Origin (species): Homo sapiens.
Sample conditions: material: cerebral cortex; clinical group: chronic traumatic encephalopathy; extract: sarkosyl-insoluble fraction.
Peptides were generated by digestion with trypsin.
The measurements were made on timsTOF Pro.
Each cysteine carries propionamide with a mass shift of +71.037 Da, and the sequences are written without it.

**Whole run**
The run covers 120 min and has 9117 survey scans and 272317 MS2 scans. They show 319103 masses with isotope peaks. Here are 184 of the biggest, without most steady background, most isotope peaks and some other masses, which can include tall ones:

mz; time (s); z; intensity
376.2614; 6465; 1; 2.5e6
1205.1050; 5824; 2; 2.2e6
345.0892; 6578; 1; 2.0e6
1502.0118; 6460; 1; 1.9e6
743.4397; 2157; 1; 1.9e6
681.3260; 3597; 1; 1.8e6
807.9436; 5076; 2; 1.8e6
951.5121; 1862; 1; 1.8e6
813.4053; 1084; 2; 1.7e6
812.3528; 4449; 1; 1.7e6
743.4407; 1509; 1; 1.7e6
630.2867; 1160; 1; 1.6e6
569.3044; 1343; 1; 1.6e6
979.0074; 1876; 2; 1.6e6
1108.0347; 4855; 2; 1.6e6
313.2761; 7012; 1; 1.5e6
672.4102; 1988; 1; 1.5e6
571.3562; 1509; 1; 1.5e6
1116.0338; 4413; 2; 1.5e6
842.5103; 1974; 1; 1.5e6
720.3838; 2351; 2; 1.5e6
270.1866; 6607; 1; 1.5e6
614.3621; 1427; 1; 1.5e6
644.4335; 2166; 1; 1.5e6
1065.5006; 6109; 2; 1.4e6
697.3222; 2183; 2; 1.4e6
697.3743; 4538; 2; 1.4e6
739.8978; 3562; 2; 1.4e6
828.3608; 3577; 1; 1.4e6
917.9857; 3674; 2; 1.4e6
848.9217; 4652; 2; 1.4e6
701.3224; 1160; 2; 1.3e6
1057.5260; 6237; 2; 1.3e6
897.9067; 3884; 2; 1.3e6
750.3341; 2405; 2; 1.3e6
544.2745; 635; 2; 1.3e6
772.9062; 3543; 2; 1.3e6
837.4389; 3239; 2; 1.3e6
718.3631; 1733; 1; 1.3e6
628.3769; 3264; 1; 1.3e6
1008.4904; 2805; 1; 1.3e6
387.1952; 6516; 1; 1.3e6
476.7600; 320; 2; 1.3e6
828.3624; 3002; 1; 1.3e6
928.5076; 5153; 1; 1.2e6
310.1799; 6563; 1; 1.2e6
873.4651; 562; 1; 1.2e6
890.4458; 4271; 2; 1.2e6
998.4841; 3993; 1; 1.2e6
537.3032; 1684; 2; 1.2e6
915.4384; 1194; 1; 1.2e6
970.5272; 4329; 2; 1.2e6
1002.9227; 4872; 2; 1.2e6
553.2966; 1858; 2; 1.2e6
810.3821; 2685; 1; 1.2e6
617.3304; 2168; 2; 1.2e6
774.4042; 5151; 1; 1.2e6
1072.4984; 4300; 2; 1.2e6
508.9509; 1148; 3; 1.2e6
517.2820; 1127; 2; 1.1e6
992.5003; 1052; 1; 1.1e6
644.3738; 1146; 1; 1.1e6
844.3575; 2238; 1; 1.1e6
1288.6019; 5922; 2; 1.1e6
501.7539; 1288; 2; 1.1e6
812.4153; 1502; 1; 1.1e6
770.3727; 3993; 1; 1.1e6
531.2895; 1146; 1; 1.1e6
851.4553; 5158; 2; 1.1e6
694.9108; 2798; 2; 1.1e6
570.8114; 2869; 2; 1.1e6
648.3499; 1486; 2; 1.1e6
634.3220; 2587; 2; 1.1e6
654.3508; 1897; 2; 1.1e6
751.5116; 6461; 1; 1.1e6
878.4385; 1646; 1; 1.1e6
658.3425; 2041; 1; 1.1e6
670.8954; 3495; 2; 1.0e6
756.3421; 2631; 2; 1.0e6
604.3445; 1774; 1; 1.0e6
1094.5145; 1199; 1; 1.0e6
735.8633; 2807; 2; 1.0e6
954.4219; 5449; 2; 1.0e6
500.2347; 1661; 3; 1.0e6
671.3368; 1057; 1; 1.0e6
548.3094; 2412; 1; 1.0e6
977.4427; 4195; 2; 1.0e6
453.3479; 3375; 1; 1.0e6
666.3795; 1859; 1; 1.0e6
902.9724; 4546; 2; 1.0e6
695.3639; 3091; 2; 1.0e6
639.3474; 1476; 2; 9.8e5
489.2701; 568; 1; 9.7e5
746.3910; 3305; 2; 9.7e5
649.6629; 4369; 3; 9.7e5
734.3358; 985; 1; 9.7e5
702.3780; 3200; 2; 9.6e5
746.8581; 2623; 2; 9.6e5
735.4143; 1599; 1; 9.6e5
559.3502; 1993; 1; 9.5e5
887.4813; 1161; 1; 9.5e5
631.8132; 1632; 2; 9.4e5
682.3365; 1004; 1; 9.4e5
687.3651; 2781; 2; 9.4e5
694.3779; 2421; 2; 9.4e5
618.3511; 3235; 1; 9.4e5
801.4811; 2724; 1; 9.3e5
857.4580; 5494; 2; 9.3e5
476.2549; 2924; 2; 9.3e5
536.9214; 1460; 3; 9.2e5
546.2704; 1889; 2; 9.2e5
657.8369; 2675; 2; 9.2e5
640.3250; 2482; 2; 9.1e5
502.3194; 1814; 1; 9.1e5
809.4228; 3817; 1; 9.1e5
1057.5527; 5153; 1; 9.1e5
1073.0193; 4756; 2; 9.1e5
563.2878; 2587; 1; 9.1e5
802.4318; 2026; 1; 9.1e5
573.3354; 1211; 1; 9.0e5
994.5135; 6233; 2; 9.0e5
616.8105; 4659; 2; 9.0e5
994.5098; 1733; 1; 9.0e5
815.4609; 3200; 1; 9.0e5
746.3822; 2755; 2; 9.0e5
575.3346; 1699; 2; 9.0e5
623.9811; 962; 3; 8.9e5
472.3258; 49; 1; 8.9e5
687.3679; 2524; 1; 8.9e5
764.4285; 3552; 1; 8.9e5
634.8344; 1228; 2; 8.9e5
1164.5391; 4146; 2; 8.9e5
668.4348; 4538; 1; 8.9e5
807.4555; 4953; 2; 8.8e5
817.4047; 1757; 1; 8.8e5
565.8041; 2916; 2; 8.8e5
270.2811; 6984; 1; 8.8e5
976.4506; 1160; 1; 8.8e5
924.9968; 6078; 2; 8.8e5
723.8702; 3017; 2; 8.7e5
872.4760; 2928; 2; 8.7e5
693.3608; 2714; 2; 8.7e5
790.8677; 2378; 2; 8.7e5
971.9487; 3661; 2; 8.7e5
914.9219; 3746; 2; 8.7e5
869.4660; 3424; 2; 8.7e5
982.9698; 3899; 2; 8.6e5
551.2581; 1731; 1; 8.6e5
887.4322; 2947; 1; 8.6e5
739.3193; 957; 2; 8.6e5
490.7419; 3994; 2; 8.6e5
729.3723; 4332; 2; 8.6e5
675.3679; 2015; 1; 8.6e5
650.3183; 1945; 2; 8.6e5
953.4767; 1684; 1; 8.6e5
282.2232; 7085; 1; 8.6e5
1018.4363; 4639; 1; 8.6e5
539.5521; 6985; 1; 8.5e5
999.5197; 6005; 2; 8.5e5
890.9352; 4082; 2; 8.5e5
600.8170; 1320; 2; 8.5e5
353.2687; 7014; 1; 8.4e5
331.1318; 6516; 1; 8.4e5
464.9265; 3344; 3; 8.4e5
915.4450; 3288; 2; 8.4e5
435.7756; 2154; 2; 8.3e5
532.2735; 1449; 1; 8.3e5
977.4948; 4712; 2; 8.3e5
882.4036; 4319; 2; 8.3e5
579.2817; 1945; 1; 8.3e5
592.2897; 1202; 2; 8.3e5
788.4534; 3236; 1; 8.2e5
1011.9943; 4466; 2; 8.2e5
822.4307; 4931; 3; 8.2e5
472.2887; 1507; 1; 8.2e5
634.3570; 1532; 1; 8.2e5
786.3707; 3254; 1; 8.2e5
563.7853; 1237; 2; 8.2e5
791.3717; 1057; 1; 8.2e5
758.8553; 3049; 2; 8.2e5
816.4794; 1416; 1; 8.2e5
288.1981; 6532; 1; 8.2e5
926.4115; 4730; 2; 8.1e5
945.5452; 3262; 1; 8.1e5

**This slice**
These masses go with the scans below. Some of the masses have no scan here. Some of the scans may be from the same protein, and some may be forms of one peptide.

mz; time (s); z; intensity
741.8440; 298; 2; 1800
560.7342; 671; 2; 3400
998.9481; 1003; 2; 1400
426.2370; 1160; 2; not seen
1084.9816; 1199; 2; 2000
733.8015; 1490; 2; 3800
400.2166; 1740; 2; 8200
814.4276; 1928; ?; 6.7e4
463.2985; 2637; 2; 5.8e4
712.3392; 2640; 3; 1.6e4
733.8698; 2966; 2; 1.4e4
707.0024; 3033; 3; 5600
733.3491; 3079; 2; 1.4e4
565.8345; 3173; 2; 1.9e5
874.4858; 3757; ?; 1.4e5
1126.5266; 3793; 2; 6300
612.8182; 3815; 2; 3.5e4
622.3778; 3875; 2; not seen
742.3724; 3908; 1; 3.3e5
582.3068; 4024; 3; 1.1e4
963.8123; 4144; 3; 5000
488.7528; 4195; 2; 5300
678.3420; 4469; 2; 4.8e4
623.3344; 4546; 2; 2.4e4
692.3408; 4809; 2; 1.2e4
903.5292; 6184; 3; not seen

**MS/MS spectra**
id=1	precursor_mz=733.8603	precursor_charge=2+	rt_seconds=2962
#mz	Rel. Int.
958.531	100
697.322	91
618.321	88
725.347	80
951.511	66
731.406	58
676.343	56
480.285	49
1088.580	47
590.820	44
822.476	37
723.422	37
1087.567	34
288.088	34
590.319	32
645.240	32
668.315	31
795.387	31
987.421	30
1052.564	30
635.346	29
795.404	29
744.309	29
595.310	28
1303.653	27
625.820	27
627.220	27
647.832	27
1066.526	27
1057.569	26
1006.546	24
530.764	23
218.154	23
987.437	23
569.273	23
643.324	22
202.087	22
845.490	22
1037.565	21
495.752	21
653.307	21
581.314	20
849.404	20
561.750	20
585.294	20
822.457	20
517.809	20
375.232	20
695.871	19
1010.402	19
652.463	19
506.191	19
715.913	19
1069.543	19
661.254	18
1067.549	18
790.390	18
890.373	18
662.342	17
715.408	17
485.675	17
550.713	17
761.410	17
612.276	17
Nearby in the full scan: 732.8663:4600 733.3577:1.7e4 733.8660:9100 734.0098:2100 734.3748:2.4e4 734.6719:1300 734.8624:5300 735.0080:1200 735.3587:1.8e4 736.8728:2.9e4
Assignment: YSEEGGLINESLR
ID confidence: 0.99
From: Transient receptor potential cation channel subfamily M member 3 (TRPM3, Q9HCF6)
Annotated peaks: {"y3": 375.23, "y5": 618.32, "y6": 731.41, "y9": 958.53, "y10": 1087.57, "y12": 1303.65, "b8": 849.40, "y10-H2O": 1069.54, "y12-H2O++": 643.32, "prec-NH3++": 725.35}

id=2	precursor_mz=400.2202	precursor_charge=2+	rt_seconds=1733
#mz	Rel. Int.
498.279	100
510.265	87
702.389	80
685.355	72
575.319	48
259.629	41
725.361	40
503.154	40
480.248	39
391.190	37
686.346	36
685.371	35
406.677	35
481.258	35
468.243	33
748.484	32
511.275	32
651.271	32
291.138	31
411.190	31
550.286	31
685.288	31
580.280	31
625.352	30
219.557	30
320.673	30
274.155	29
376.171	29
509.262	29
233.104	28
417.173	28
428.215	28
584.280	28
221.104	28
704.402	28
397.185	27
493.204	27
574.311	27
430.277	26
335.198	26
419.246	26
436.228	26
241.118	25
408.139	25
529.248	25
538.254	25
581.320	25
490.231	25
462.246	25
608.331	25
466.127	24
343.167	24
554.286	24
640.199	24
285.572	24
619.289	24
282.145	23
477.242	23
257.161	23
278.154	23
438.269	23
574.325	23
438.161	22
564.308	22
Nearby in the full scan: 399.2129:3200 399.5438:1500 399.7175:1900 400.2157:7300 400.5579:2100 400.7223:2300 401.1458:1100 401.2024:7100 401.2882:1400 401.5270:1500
Assignment: unidentified

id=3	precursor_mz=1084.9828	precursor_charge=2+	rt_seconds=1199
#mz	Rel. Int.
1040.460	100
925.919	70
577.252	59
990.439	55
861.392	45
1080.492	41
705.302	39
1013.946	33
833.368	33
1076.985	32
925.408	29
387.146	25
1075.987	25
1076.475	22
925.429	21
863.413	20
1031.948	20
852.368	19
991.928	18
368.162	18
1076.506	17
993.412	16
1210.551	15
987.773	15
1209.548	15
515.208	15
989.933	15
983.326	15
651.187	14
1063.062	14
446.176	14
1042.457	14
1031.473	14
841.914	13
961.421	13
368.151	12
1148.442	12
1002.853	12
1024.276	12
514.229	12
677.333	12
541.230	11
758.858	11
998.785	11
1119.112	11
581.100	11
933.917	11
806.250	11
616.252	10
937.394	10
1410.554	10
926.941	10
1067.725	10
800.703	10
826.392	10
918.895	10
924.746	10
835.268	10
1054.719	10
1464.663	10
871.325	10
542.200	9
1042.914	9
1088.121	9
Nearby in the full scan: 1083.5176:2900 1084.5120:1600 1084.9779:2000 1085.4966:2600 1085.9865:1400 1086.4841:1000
Assignment: AACEQLHQQQQQQQEETA
ID confidence: 0.99
From: Transcriptional activator protein Pur-alpha (PURA, Q00577)
Annotated peaks: {"y5": 577.25, "y6": 705.30, "y7": 833.37, "y8": 961.42, "y15++": 926.94, "y16++": 1013.95, "b4": 446.18, "b9": 1080.49, "b12": 1464.66, "b15++": 925.41, "b16++": 989.93, "b17++": 1040.46, "b14-NH3++": 852.37, "b17-H2O++": 1031.47, "b17-NH3++": 1031.95, "prec-H2O++": 1075.99, "prec-NH3++": 1076.48, "internal-QQQE": 514.23, "internal-QQEE": 515.21, "prec-NH3++ M+1": 1076.99}

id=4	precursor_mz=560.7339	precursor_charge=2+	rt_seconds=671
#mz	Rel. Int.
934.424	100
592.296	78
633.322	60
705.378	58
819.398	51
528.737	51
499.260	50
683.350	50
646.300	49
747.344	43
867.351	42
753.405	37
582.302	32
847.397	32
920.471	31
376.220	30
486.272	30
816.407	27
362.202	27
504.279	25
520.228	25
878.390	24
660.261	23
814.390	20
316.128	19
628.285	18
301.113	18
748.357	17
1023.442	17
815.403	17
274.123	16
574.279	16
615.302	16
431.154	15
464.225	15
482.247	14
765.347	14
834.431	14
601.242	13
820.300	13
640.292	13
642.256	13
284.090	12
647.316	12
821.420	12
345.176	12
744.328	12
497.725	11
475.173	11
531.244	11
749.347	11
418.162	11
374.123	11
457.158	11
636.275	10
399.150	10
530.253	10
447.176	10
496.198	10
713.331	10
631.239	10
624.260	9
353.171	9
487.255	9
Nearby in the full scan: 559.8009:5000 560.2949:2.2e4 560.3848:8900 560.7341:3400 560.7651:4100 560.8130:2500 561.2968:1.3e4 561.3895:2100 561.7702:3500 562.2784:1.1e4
Assignment: (-17.03)-QMMTM(+15.99)HNTK
ID confidence: 0.99
From: ATP synthase F(0) complex subunit a (MT-ATP6, P00846)
Annotated peaks: {"y3": 362.20, "y4": 499.26, "y5": 646.30, "y6": 747.34, "y7": 878.39, "b3": 374.12, "b4": 475.17, "y3-NH3": 345.18, "y5-CH4SO": 582.30, "y5-H2O": 628.29, "y6-CH4SO": 683.35, "y7-CH4SO": 814.39, "b4-H2O": 457.16, "a4": 447.18, "prec-CH4SO++": 528.74}

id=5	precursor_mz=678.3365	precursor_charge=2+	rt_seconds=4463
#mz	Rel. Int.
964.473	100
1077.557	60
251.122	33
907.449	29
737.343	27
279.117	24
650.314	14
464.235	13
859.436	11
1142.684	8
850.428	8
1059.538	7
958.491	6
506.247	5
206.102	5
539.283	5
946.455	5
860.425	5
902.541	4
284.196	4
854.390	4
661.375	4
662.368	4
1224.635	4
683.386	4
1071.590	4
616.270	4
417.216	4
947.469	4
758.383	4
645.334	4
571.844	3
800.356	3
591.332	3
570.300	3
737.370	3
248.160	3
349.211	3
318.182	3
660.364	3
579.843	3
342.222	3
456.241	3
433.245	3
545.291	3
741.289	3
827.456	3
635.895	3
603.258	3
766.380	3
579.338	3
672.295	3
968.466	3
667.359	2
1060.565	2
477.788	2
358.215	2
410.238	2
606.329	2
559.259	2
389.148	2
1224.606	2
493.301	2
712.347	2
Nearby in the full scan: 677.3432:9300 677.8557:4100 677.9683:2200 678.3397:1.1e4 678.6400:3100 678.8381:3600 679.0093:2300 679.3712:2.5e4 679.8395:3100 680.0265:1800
Assignment: MFIGGLSWDTTK
ID confidence: 0.99
From: Heterogeneous nuclear ribonucleoprotein D0 (HNRNPD, Q14103)
Annotated peaks: {"y2": 248.16, "y3": 349.21, "y4": 464.24, "y5": 650.31, "y6": 737.34, "y7": 850.43, "y8": 907.45, "y9": 964.47, "y10": 1077.56, "y10++": 539.28, "y11": 1224.64, "b2": 279.12, "b5": 506.25, "y9-H2O": 946.46, "y10-H2O": 1059.54, "a2": 251.12, "internal-FIG": 318.18, "internal-SWD": 389.15}

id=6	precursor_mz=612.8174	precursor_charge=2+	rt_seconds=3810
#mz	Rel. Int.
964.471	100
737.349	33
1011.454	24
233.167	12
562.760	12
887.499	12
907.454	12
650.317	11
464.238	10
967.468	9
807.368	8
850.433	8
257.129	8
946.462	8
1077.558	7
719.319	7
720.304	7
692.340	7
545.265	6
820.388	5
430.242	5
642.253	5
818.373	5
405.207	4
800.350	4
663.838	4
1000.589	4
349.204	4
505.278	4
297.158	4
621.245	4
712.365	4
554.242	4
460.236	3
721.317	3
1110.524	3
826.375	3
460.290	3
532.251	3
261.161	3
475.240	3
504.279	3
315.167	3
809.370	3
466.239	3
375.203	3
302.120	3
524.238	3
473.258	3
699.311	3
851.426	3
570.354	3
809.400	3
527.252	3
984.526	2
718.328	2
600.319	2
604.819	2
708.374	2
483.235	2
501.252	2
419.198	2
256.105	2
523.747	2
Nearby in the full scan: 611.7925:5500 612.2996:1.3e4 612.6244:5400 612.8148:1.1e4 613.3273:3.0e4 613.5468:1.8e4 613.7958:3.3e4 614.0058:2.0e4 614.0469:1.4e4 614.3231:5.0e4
Against scan 5, this peptide measures about 131.04 Da lighter. Shared peaks include scan 5's y3, y4, y5, y6, y7, y8, y9 and y10. Moved by the same mass: scan 5's b5 to 375.20 (b4 here).
Assignment: FIGGLSWDTTK
ID confidence: 0.99
From: Heterogeneous nuclear ribonucleoprotein D0 (HNRNPD, Q14103)
Annotated peaks: {"y3": 349.20, "y4": 464.24, "y5": 650.32, "y6": 737.35, "y7": 850.43, "y8": 907.45, "y9": 964.47, "y10": 1077.56, "b2": 261.16, "b4": 375.20, "y9-H2O": 946.46, "a2": 233.17, "internal-GGLS": 315.17}

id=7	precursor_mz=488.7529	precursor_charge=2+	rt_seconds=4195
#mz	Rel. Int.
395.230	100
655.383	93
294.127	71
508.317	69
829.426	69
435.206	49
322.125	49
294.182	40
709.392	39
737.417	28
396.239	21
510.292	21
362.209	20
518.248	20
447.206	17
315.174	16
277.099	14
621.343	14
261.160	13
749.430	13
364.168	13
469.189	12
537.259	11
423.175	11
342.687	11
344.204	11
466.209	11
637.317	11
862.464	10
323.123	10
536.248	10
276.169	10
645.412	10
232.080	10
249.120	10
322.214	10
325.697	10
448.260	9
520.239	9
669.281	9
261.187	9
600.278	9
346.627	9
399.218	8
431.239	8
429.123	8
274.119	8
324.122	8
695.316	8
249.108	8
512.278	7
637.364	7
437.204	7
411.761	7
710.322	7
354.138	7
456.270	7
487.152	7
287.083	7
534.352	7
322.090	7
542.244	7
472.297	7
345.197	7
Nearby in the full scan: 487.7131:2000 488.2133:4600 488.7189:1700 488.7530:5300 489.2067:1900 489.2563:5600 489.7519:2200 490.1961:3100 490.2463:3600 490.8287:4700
Assignment: FCFITFK
ID confidence: 0.98
From: Heterogeneous nuclear ribonucleoprotein D0 (HNRNPD, Q14103)
Annotated peaks: {"y2": 294.18, "y3": 395.23, "y4": 508.32, "y5": 655.38, "y6": 829.43, "b2": 322.13, "b3": 469.19, "y2-H2O": 276.17, "y5-H2O": 637.36, "a2": 294.13, "internal-FI": 261.16, "internal-FIT": 362.21, "internal-CFI": 435.21}

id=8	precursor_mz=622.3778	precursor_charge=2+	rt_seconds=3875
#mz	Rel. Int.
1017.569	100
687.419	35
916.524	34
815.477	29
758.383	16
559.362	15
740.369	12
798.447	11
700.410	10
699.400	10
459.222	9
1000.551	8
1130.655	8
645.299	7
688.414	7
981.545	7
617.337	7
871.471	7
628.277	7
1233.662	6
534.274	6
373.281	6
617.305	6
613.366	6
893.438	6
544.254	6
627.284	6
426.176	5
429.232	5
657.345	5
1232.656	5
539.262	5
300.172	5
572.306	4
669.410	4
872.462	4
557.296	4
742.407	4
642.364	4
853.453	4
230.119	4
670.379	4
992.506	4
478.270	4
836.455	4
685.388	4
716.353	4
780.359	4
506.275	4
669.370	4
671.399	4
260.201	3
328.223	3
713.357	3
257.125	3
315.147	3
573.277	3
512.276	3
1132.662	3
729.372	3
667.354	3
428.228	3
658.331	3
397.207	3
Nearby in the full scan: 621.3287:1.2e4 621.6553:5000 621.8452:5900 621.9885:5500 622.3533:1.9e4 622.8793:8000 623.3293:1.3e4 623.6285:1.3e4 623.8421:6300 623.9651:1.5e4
Assignment: LITTQQWLIK
ID confidence: 0.99
From: ATP synthase F(0) complex subunit a (MT-ATP6, P00846)
Annotated peaks: {"y3": 373.28, "y4": 559.36, "y5": 687.42, "y6": 815.48, "y7": 916.52, "y8": 1017.57, "y9": 1130.66, "b3": 328.22, "b6": 685.39, "b7": 871.47, "y6-NH3": 798.45, "y8-NH3": 1000.55, "b7-H2O": 853.45, "prec-H2O++": 613.37, "internal-QQ": 257.13, "internal-WL": 300.17, "internal-QW": 315.15, "internal-QWL": 428.23, "internal-TTQQ": 459.22, "internal-TQQW": 544.25}

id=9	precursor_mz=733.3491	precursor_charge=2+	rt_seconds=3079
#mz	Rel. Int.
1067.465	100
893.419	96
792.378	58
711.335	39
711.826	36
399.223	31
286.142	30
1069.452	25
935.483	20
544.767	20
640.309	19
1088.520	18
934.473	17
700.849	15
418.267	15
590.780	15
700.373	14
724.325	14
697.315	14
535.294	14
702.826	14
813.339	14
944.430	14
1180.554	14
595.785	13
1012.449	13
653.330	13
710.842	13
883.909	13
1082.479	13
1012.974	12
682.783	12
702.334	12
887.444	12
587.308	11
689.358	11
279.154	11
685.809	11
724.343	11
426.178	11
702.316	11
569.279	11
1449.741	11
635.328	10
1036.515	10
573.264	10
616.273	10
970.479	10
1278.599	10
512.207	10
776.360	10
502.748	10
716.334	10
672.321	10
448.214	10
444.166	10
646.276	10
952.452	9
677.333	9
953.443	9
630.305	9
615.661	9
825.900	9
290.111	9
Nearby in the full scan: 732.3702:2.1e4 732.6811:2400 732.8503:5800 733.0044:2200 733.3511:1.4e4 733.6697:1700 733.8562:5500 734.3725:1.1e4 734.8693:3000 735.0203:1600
Assignment: DGLLCTGSDDLSAK
ID confidence: 0.90
From: F-box/WD repeat-containing protein 2 (FBXW2, Q9UKT8)
Annotated peaks: {"y4": 418.27, "y8": 792.38, "y9": 893.42, "y10": 1067.47, "y11": 1180.55, "y11++": 590.78, "b3": 286.14, "b4": 399.22, "b5": 573.26, "y6-H2O": 630.31, "prec-H2O++": 724.34}

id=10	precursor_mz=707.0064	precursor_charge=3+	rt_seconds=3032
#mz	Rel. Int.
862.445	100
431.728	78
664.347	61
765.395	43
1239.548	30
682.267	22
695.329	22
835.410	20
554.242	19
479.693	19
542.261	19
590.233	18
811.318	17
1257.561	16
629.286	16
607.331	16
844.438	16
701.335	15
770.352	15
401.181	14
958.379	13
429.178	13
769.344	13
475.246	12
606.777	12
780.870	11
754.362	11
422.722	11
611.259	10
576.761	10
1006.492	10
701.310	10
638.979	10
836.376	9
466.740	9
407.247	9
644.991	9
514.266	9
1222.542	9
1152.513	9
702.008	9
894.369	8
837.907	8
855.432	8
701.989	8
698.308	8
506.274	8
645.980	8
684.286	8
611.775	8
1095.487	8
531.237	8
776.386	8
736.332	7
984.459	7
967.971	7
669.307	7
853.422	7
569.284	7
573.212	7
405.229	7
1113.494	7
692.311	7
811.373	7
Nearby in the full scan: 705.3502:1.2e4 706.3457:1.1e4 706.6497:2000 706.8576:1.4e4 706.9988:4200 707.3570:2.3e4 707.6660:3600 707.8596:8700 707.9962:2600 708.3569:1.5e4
Assignment: EGPYIGHVMEGSPTGTTVMR
ID confidence: 0.99
From: Cadherin-13 (CDH13, P55290)
Annotated peaks: {"y3": 405.23, "y4": 506.27, "y5": 607.33, "y6": 664.35, "y7": 765.40, "y8": 862.45, "y8++": 431.73, "y9++": 475.25, "y10": 1006.49, "b7": 754.36, "b8": 853.42, "b9": 984.46, "b10": 1113.49, "b12": 1257.56, "b12++": 629.29, "y8-H2O": 844.44, "y8-H2O++": 422.72, "b4-H2O": 429.18, "b5-H2O": 542.26, "b7-H2O": 736.33, "b8-H2O": 835.41, "b10-H2O": 1095.49, "b11-H2O": 1152.51, "b11-H2O++": 576.76, "b12-H2O": 1239.55, "prec-NH3+++": 701.34}

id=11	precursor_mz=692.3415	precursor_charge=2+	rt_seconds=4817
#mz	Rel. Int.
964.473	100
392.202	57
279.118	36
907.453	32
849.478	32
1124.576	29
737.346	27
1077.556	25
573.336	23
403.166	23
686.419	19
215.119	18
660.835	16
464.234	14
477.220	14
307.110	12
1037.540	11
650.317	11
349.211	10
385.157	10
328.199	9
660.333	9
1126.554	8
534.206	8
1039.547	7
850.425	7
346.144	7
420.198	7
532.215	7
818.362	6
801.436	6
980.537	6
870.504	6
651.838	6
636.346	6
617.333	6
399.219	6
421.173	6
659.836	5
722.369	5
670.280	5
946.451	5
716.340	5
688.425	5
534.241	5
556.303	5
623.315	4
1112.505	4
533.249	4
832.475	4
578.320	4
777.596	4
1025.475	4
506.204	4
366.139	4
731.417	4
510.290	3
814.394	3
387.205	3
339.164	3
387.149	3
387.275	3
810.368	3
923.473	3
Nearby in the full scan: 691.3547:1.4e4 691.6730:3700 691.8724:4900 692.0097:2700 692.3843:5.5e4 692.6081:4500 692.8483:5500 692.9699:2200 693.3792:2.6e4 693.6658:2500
Compared with scan 5, this peptide measures about 28.01 Da heavier. The peaks in common include scan 5's y3, y4, y5, y6, y7, y8, y9 and y10.
Assignment: (+27.99)-MFIGGLSWDTTK
ID confidence: 0.85
From: Heterogeneous nuclear ribonucleoprotein D0 (HNRNPD, Q14103)
Annotated peaks: {"y3": 349.21, "y4": 464.23, "y5": 650.32, "y6": 737.35, "y7": 850.43, "y8": 907.45, "y9": 964.47, "y10": 1077.56, "b2": 307.11, "b3": 420.20, "b4": 477.22, "b5": 534.24, "y9-H2O": 946.45, "b7-H2O": 716.34, "a2": 279.12, "a3": 392.20, "internal-LSW": 387.21}

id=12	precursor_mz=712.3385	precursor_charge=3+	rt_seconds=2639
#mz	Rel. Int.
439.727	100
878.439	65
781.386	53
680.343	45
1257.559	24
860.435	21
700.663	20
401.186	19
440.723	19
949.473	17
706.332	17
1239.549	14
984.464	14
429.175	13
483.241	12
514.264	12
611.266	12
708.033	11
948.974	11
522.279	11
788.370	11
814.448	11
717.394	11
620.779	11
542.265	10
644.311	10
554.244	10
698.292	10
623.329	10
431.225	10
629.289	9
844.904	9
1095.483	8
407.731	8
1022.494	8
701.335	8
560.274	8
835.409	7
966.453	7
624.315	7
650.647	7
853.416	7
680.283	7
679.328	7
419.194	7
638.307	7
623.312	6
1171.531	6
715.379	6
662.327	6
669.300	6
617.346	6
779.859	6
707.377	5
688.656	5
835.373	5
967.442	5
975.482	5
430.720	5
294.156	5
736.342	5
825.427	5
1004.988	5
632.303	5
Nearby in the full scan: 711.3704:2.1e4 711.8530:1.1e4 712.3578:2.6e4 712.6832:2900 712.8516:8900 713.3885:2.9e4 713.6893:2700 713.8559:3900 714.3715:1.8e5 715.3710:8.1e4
Compared with scan 10, this peptide measures about 16.00 Da heavier. Shared peaks include that scan's b8, b9, b12 and b12++. Shifted by that mass, divided by the ion's charge: that scan's y4 to 522.28, y6 to 680.34, y7 to 781.39, y8 to 878.44, y8++ to 439.73.
Assignment: EGPYIGHVMEGSPTGTTVM(+15.99)R
ID confidence: 0.99
From: Cadherin-13 (CDH13, P55290)
Annotated peaks: {"y4": 522.28, "y5": 623.31, "y6": 680.34, "y7": 781.39, "y8": 878.44, "y8++": 439.73, "y9++": 483.24, "y10": 1022.49, "y15++": 788.37, "y16++": 844.90, "b5": 560.27, "b8": 853.42, "b9": 984.46, "b12": 1257.56, "b12++": 629.29, "y6-H2O": 662.33, "y7-CH4SO": 717.39, "y8-CH4SO": 814.45, "y8-H2O": 860.44, "y8-H2O++": 430.72, "y15-NH3++": 779.86, "b4-H2O": 429.18, "b5-H2O": 542.27, "b7-H2O": 736.34, "b8-H2O": 835.41, "b9-H2O": 966.45, "b10-H2O": 1095.48, "b12-H2O": 1239.55, "a8": 825.43, "prec-H2O+++": 706.33, "internal-GHV": 294.16}

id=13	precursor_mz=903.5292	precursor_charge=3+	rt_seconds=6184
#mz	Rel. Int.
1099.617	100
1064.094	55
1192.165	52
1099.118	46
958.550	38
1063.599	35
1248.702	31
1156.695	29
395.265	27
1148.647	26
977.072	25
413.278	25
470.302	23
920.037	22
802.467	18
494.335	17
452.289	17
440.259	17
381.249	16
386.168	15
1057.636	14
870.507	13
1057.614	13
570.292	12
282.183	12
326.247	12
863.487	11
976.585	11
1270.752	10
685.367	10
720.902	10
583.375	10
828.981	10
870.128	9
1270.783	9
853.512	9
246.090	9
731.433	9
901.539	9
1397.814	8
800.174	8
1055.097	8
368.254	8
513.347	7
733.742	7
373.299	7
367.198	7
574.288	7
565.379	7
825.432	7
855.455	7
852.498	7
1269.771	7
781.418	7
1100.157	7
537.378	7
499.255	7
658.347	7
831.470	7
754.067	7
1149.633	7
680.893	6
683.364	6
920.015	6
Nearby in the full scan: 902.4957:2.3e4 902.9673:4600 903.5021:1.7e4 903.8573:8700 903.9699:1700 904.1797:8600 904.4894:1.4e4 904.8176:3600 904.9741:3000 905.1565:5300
Assignment: VLLSVACILAQEQLVVGVADKDLLK
ID confidence: 0.99
From: Bifunctional coenzyme A synthase (COASY, Q13057)
Annotated peaks: {"y6": 731.43, "y7": 802.47, "y8": 901.54, "y9": 958.55, "y10": 1057.64, "y11": 1156.70, "y12": 1269.77, "y13": 1397.81, "y16++": 863.49, "y17++": 920.04, "y18++": 976.59, "y19++": 1063.60, "y20++": 1099.12, "y21++": 1148.65, "y22++": 1192.17, "y23++": 1248.70, "b3": 326.25, "b4": 413.28, "b6": 583.38, "b8": 870.51, "y4-H2O": 470.30, "y19-NH3++": 1055.10, "b4-H2O": 395.27, "b5-H2O": 494.34, "b6-H2O": 565.38, "b8-H2O": 852.50, "internal-AC": 246.09, "internal-QEQ": 386.17, "y19++ M+1": 1064.09, "y20++ M+1": 1099.62, "y12 M+1": 1270.78}

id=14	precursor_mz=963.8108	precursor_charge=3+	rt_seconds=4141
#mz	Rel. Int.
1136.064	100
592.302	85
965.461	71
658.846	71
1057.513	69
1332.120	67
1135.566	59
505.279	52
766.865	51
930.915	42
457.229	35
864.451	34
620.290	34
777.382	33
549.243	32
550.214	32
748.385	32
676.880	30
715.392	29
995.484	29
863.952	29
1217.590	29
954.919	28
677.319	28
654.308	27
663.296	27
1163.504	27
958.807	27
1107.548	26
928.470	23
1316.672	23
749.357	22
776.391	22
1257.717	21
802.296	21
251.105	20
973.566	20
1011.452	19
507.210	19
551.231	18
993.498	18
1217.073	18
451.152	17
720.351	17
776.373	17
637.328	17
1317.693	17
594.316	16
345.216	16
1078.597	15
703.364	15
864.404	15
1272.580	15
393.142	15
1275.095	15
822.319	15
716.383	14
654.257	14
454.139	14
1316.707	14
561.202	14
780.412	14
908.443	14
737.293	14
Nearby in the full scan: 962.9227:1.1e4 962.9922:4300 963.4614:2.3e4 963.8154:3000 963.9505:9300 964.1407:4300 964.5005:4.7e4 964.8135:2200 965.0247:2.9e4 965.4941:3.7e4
Assignment: LIDDYGVEEEPAELPEGTSLTVDNKR
ID confidence: 0.90
From: Transcriptional activator protein Pur-alpha (PURA, Q00577)
Annotated peaks: {"y12": 1316.67, "y12++": 658.85, "y13++": 715.39, "y16++": 863.95, "y17++": 928.47, "y19++": 1057.51, "y21++": 1135.57, "y22++": 1217.07, "y24++": 1332.12, "b4": 457.23, "b5": 620.29, "b6": 677.32, "b7": 776.39, "b10": 1163.50, "a7": 748.39, "internal-IDDY": 507.21, "y16++ M+1": 864.45, "y21++ M+1": 1136.06}

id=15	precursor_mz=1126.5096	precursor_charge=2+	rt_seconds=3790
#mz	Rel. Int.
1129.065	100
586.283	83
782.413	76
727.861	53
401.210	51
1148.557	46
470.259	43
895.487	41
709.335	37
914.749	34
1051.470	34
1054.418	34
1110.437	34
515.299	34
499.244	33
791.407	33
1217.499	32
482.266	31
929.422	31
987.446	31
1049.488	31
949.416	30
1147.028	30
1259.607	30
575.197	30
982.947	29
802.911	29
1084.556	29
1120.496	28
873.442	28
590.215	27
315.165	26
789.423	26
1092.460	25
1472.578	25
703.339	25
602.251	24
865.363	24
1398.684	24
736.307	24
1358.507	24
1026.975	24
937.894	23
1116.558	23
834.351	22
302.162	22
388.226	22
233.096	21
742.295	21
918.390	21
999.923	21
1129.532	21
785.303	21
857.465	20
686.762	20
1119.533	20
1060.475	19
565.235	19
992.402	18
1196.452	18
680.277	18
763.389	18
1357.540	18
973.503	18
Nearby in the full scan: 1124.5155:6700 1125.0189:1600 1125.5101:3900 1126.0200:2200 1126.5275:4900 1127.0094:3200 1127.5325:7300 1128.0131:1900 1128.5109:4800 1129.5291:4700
Assignment: SGGSPLSPVIYDSDM(+15.99)DDVPER
ID confidence: 0.90
From: Seizure 6-like protein 2 (SEZ6L2, Q6UXD5)
Annotated peaks: {"y3": 401.21, "y8": 992.40, "y11": 1357.54, "b6": 499.24, "b7": 586.28, "b9": 782.41, "b10": 895.49, "y4-H2O": 482.27}

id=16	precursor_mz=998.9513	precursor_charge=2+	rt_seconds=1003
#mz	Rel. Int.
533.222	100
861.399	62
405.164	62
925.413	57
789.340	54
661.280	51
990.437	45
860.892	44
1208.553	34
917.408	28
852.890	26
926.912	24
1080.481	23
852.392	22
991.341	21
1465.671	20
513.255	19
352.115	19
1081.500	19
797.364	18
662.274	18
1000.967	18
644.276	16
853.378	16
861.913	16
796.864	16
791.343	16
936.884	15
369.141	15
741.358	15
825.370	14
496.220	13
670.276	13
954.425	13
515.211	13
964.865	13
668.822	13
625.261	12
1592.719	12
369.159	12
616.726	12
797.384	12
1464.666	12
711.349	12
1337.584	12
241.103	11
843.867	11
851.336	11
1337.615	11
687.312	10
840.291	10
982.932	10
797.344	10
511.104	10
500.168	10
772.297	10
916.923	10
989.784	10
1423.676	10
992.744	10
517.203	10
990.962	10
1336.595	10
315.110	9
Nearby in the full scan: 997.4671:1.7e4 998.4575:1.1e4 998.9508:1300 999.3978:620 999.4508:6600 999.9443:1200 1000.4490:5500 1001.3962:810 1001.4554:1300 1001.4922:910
Compared with scan 3, this peptide measures about 172.06 Da lighter. Shared peaks include that scan's b9, b12 and b15++. Shifted by that mass: that scan's y8 to 789.34 (y6 here).
Assignment: AACEQLHQQQQQQQEE
ID confidence: 0.99
From: Transcriptional activator protein Pur-alpha (PURA, Q00577)
Annotated peaks: {"y3": 405.16, "y4": 533.22, "y5": 661.28, "y6": 789.34, "y7": 917.41, "y11": 1423.68, "b6": 687.31, "b9": 1080.48, "b10": 1208.55, "b11": 1336.60, "b12": 1464.67, "b13": 1592.72, "b13++": 796.86, "b14++": 860.89, "b15++": 925.41, "y4-H2O": 515.21, "y6-NH3": 772.30, "y15-H2O++": 954.43, "b6-NH3": 670.28, "b14-NH3++": 852.39, "prec-NH3++": 990.44, "b13++ M+1": 797.36, "b14-NH3++ M+1": 852.89, "b14++ M+1": 861.40, "b12 M+1": 1465.67}

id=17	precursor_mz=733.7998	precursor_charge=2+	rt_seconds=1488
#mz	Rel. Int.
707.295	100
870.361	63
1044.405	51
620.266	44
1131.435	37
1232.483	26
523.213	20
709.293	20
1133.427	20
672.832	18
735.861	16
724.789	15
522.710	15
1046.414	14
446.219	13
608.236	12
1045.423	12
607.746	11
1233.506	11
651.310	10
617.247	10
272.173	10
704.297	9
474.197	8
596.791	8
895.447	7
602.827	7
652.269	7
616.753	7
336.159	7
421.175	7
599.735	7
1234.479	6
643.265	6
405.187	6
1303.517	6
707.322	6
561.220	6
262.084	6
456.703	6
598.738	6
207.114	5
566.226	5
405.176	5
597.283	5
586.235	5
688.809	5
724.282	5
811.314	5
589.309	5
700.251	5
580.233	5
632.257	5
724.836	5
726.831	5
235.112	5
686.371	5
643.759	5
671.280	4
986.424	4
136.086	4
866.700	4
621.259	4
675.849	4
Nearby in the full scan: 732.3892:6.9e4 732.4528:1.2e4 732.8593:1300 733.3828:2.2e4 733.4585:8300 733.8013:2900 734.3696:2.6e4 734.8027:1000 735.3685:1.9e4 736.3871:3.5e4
Assignment: YATSCYSCCPR
ID confidence: 0.99
From: Bifunctional coenzyme A synthase (COASY, Q13057)
Annotated peaks: {"y2": 272.17, "y3": 446.22, "y4": 620.27, "y5": 707.30, "y6": 870.36, "y7": 1044.41, "y7++": 522.71, "y8": 1131.44, "y8++": 566.23, "y9": 1232.48, "y9++": 616.75, "y10": 1303.52, "y10++": 652.27, "b2": 235.11, "b3": 336.16, "y9-H2O++": 607.75, "y9-NH3++": 608.24, "y10-H2O++": 643.27, "y10-NH3++": 643.76, "b4-H2O": 405.18, "a2": 207.11, "prec-H2O++": 724.79, "internal-SC": 262.08}

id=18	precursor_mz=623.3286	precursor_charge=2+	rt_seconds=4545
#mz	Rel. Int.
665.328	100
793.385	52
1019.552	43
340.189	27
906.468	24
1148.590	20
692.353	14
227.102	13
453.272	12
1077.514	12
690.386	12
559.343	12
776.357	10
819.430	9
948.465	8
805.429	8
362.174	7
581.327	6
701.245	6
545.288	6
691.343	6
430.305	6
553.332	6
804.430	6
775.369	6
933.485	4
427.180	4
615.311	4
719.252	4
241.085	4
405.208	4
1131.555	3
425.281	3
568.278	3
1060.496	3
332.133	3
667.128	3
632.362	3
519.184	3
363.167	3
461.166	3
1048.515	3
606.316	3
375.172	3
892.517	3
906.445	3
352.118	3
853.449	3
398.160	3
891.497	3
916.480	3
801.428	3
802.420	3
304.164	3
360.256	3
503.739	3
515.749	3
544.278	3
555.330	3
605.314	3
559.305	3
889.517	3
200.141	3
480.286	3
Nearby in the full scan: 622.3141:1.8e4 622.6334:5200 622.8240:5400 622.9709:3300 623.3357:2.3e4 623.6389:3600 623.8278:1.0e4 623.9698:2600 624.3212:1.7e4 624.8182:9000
Assignment: PELLQPYTER
ID confidence: 0.99
From: Bifunctional coenzyme A synthase (COASY, Q13057)
Annotated peaks: {"y2": 304.16, "y3": 405.21, "y4": 568.28, "y5": 665.33, "y6": 793.39, "y7": 906.47, "y8": 1019.55, "y9": 1148.59, "b2": 227.10, "b3": 340.19, "b4": 453.27, "b5": 581.33, "y6-H2O": 775.37, "y6-NH3": 776.36, "y9-NH3": 1131.56, "a5": 553.33, "internal-PYT": 362.17}

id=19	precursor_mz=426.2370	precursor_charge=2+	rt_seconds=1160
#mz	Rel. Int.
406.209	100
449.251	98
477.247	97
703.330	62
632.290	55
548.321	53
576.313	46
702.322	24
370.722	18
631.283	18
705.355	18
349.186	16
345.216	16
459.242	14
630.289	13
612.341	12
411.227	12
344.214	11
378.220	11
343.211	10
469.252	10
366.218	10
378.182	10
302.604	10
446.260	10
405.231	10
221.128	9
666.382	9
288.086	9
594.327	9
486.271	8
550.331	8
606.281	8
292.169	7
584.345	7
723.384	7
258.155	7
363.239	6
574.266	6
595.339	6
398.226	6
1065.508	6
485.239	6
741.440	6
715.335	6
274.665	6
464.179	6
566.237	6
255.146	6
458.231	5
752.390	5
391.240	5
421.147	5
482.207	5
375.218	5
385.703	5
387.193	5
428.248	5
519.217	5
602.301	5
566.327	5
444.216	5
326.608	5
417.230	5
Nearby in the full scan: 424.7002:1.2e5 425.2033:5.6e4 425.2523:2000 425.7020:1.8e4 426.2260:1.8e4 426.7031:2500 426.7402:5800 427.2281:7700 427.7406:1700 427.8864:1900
Assignment: GKYGAEVK
ID confidence: 0.90
From: Transient receptor potential cation channel subfamily M member 3 (TRPM3, Q9HCF6) (or a close relative)
Annotated peaks: {"y3": 375.22, "y4": 446.26, "b3": 349.19, "b4": 406.21, "b5": 477.25, "b6": 606.28, "b7": 705.36, "y4-H2O": 428.25, "a5": 449.25, "prec-H2O++": 417.23}

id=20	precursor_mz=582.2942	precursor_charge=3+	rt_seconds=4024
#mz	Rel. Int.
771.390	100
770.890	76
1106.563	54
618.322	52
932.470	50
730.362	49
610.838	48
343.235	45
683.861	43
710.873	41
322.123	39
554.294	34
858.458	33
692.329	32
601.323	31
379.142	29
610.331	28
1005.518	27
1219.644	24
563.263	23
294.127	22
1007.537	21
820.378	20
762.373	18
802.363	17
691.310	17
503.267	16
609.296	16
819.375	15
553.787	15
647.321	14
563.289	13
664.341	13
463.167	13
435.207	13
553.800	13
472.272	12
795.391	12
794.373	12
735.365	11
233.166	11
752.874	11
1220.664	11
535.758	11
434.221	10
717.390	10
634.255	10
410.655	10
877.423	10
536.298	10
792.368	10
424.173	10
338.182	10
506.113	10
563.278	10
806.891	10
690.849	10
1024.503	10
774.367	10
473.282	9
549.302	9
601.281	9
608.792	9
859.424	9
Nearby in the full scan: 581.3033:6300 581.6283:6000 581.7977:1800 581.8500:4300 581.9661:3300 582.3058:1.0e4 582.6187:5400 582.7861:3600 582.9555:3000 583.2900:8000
Assignment: GFCFITFKEEEPVK
ID confidence: 0.99
From: Heterogeneous nuclear ribonucleoprotein D0 (HNRNPD, Q14103)
Annotated peaks: {"y3": 343.24, "y4": 472.27, "y5": 601.32, "y6": 730.36, "y7": 858.46, "y8": 1005.52, "y8++": 503.27, "y9": 1106.56, "y9++": 553.79, "y10": 1219.64, "y10++": 610.33, "y11++": 683.86, "y12++": 770.89, "b3": 379.14, "y12-NH3++": 762.37, "internal-CFI": 435.21, "y12++ M+1": 771.39}

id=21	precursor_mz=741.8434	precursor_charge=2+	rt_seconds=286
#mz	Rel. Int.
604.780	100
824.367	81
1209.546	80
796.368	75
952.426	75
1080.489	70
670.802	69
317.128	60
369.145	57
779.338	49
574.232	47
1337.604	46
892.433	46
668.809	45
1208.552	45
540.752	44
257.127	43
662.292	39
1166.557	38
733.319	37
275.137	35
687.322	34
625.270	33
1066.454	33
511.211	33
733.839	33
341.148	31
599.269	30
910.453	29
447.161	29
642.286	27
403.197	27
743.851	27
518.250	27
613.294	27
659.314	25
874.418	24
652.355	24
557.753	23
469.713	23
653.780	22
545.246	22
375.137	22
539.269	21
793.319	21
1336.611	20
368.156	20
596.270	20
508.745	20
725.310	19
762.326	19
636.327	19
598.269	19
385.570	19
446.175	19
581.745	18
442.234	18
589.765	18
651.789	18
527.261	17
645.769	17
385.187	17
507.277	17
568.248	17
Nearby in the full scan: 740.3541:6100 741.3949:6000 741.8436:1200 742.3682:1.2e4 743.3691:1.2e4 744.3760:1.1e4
Compared with scan 16, the neutral mass is about 514.22 Da lighter. The peaks in common include that scan's b6, b9, b10 and b11. Moved by the same mass: that scan's y7 to 403.20 (y3 here).
Assignment: AACEQLHQQQQQ
ID confidence: 0.99
From: Transcriptional activator protein Pur-alpha (PURA, Q00577)
Annotated peaks: {"y2": 275.14, "y3": 403.20, "y5": 659.31, "y6": 796.37, "y9": 1166.56, "y10++": 670.80, "b3": 317.13, "b4": 446.18, "b5": 574.23, "b6": 687.32, "b7": 824.37, "b8": 952.43, "b9": 1080.49, "b9++": 540.75, "b10": 1208.55, "b10++": 604.78, "b11": 1336.61, "b11++": 668.81, "y2-H2O": 257.13, "y3-H2O": 385.19, "y5-NH3": 642.29, "y6-NH3": 779.34, "y7-NH3": 892.43, "y10-NH3++": 662.29, "b10-NH3++": 596.27, "prec-NH3++": 733.32, "internal-ACE": 375.14}

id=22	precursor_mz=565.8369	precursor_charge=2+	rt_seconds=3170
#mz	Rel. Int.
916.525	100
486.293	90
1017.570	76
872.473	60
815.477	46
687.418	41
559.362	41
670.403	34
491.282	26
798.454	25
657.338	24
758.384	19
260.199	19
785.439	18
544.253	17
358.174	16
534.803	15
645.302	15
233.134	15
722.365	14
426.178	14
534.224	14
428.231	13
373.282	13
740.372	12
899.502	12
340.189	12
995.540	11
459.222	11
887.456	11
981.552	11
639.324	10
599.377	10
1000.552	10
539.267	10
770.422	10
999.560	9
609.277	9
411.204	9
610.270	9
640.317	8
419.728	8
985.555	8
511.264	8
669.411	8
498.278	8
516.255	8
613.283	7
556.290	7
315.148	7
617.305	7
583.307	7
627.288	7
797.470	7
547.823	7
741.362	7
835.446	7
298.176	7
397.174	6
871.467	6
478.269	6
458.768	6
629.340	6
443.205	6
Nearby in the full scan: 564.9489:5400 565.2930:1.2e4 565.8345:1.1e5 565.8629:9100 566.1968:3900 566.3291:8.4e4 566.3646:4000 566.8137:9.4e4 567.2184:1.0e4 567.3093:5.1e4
Relative to scan 8, the neutral mass is about 113.08 Da lighter. The peaks in common include that scan's y3, y4, y5, y6, y7 and y8. Shifted by that mass: that scan's b7 to 758.38 (b6 here).
Assignment: ITTQQWLIK
ID confidence: 0.99
From: ATP synthase F(0) complex subunit a (MT-ATP6, P00846)
Annotated peaks: {"y2": 260.20, "y3": 373.28, "y4": 559.36, "y5": 687.42, "y6": 815.48, "y7": 916.53, "y7++": 458.77, "y8": 1017.57, "b6": 758.38, "b7": 871.47, "y6-NH3": 798.45, "y7-NH3": 899.50, "y8-H2O": 999.56, "y8-NH3": 1000.55, "b3-H2O": 298.18, "b6-H2O": 740.37, "b6-NH3": 741.36, "internal-QW": 315.15, "internal-TQQ": 358.17, "internal-QWL": 428.23, "internal-QQW": 443.21, "internal-TTQQ": 459.22, "internal-TQQW": 544.25, "internal-QQWL": 556.29}

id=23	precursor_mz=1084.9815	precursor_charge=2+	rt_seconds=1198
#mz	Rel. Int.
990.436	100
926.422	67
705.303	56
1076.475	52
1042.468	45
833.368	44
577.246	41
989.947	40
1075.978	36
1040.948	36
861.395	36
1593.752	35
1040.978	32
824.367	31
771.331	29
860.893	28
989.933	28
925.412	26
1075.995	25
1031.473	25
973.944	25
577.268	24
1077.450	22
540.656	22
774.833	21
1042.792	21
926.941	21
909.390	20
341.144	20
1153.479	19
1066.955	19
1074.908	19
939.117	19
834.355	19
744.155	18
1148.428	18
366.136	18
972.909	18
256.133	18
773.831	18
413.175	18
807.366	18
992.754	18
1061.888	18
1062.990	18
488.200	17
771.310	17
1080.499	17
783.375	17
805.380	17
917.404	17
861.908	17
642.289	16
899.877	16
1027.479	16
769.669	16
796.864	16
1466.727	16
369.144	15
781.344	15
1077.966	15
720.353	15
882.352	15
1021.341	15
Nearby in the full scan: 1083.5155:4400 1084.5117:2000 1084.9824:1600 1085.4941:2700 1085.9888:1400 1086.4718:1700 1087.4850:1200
The same precursor as scan 3 and at about the same time. The peaks in common include scan 3's b9, b15++, b16++, y5, y6, y7 and y15++.
Assignment: AACEQLHQQQQQQQEETA
ID confidence: 0.99
From: Transcriptional activator protein Pur-alpha (PURA, Q00577)
Annotated peaks: {"y5": 577.25, "y6": 705.30, "y7": 833.37, "y15++": 926.94, "b7": 824.37, "b9": 1080.50, "b13++": 796.86, "b14++": 860.89, "b15++": 925.41, "b16++": 989.93, "y17-NH3++": 1040.95, "b17-H2O++": 1031.47, "prec-H2O++": 1075.98, "prec-NH3++": 1076.48, "internal-QEET": 488.20, "b14++ M+1": 861.40}

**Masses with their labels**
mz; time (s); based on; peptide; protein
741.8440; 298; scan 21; AACEQLHQQQQQ; PURA
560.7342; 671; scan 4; (-17.03)-QMMTM(+15.99)HNTK; MT-ATP6
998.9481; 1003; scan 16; AACEQLHQQQQQQQEE; PURA
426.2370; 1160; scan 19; GKYGAEVK; TRPM3 (or a close relative)
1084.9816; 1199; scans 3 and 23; AACEQLHQQQQQQQEETA; PURA
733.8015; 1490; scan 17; YATSCYSCCPR; COASY
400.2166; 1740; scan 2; unlabelled; -
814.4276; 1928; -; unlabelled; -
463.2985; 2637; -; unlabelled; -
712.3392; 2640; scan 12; EGPYIGHVMEGSPTGTTVM(+15.99)R; CDH13
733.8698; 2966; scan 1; YSEEGGLINESLR; TRPM3
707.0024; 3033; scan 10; EGPYIGHVMEGSPTGTTVMR; CDH13
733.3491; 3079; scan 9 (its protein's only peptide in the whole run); DGLLCTGSDDLSAK; FBXW2 (rests on one peptide)
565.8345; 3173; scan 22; ITTQQWLIK; MT-ATP6
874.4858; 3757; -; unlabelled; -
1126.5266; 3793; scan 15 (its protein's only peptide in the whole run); SGGSPLSPVIYDSDM(+15.99)DDVPER; SEZ6L2 (rests on one peptide)
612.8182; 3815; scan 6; FIGGLSWDTTK; HNRNPD
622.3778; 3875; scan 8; LITTQQWLIK; MT-ATP6
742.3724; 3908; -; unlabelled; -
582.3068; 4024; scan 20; GFCFITFKEEEPVK; HNRNPD
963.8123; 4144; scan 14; LIDDYGVEEEPAELPEGTSLTVDNKR; PURA
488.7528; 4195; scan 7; FCFITFK; HNRNPD
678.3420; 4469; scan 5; MFIGGLSWDTTK; HNRNPD
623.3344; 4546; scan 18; PELLQPYTER; COASY
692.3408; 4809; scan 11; (+27.99)-MFIGGLSWDTTK; HNRNPD
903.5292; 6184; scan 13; VLLSVACILAQEQLVVGVADKDLLK; COASY

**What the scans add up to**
- Scans 1 and 19: 2 peptides of Transient receptor potential cation channel subfamily M member 3 (TRPM3, Q9HCF6). These scans cover residues 301-308 and 403-415 of its 1732 residues. 1 of the peptides could also come from a close relative.
- Scans 3, 14, 16, 21 and 23: 4 peptides of Transcriptional activator protein Pur-alpha (PURA, Q00577). These scans cover residues 205-230 and 290-307 of its 322 residues.
- Scans 4, 8 and 22: 3 peptides of ATP synthase F(0) complex subunit a (MT-ATP6, P00846). These scans cover residues 42-51 and 56-64 of its 226 residues.
- Scans 5, 6, 7, 11 and 20: 4 peptides of Heterogeneous nuclear ribonucleoprotein D0 (HNRNPD, Q14103). These scans cover residues 99-110 and 224-237 of its 355 residues.
- Scans 13, 17 and 18: 3 peptides of Bifunctional coenzyme A synthase (COASY, Q13057). These scans cover residues 136-146, 209-233 and 238-247 of its 564 residues.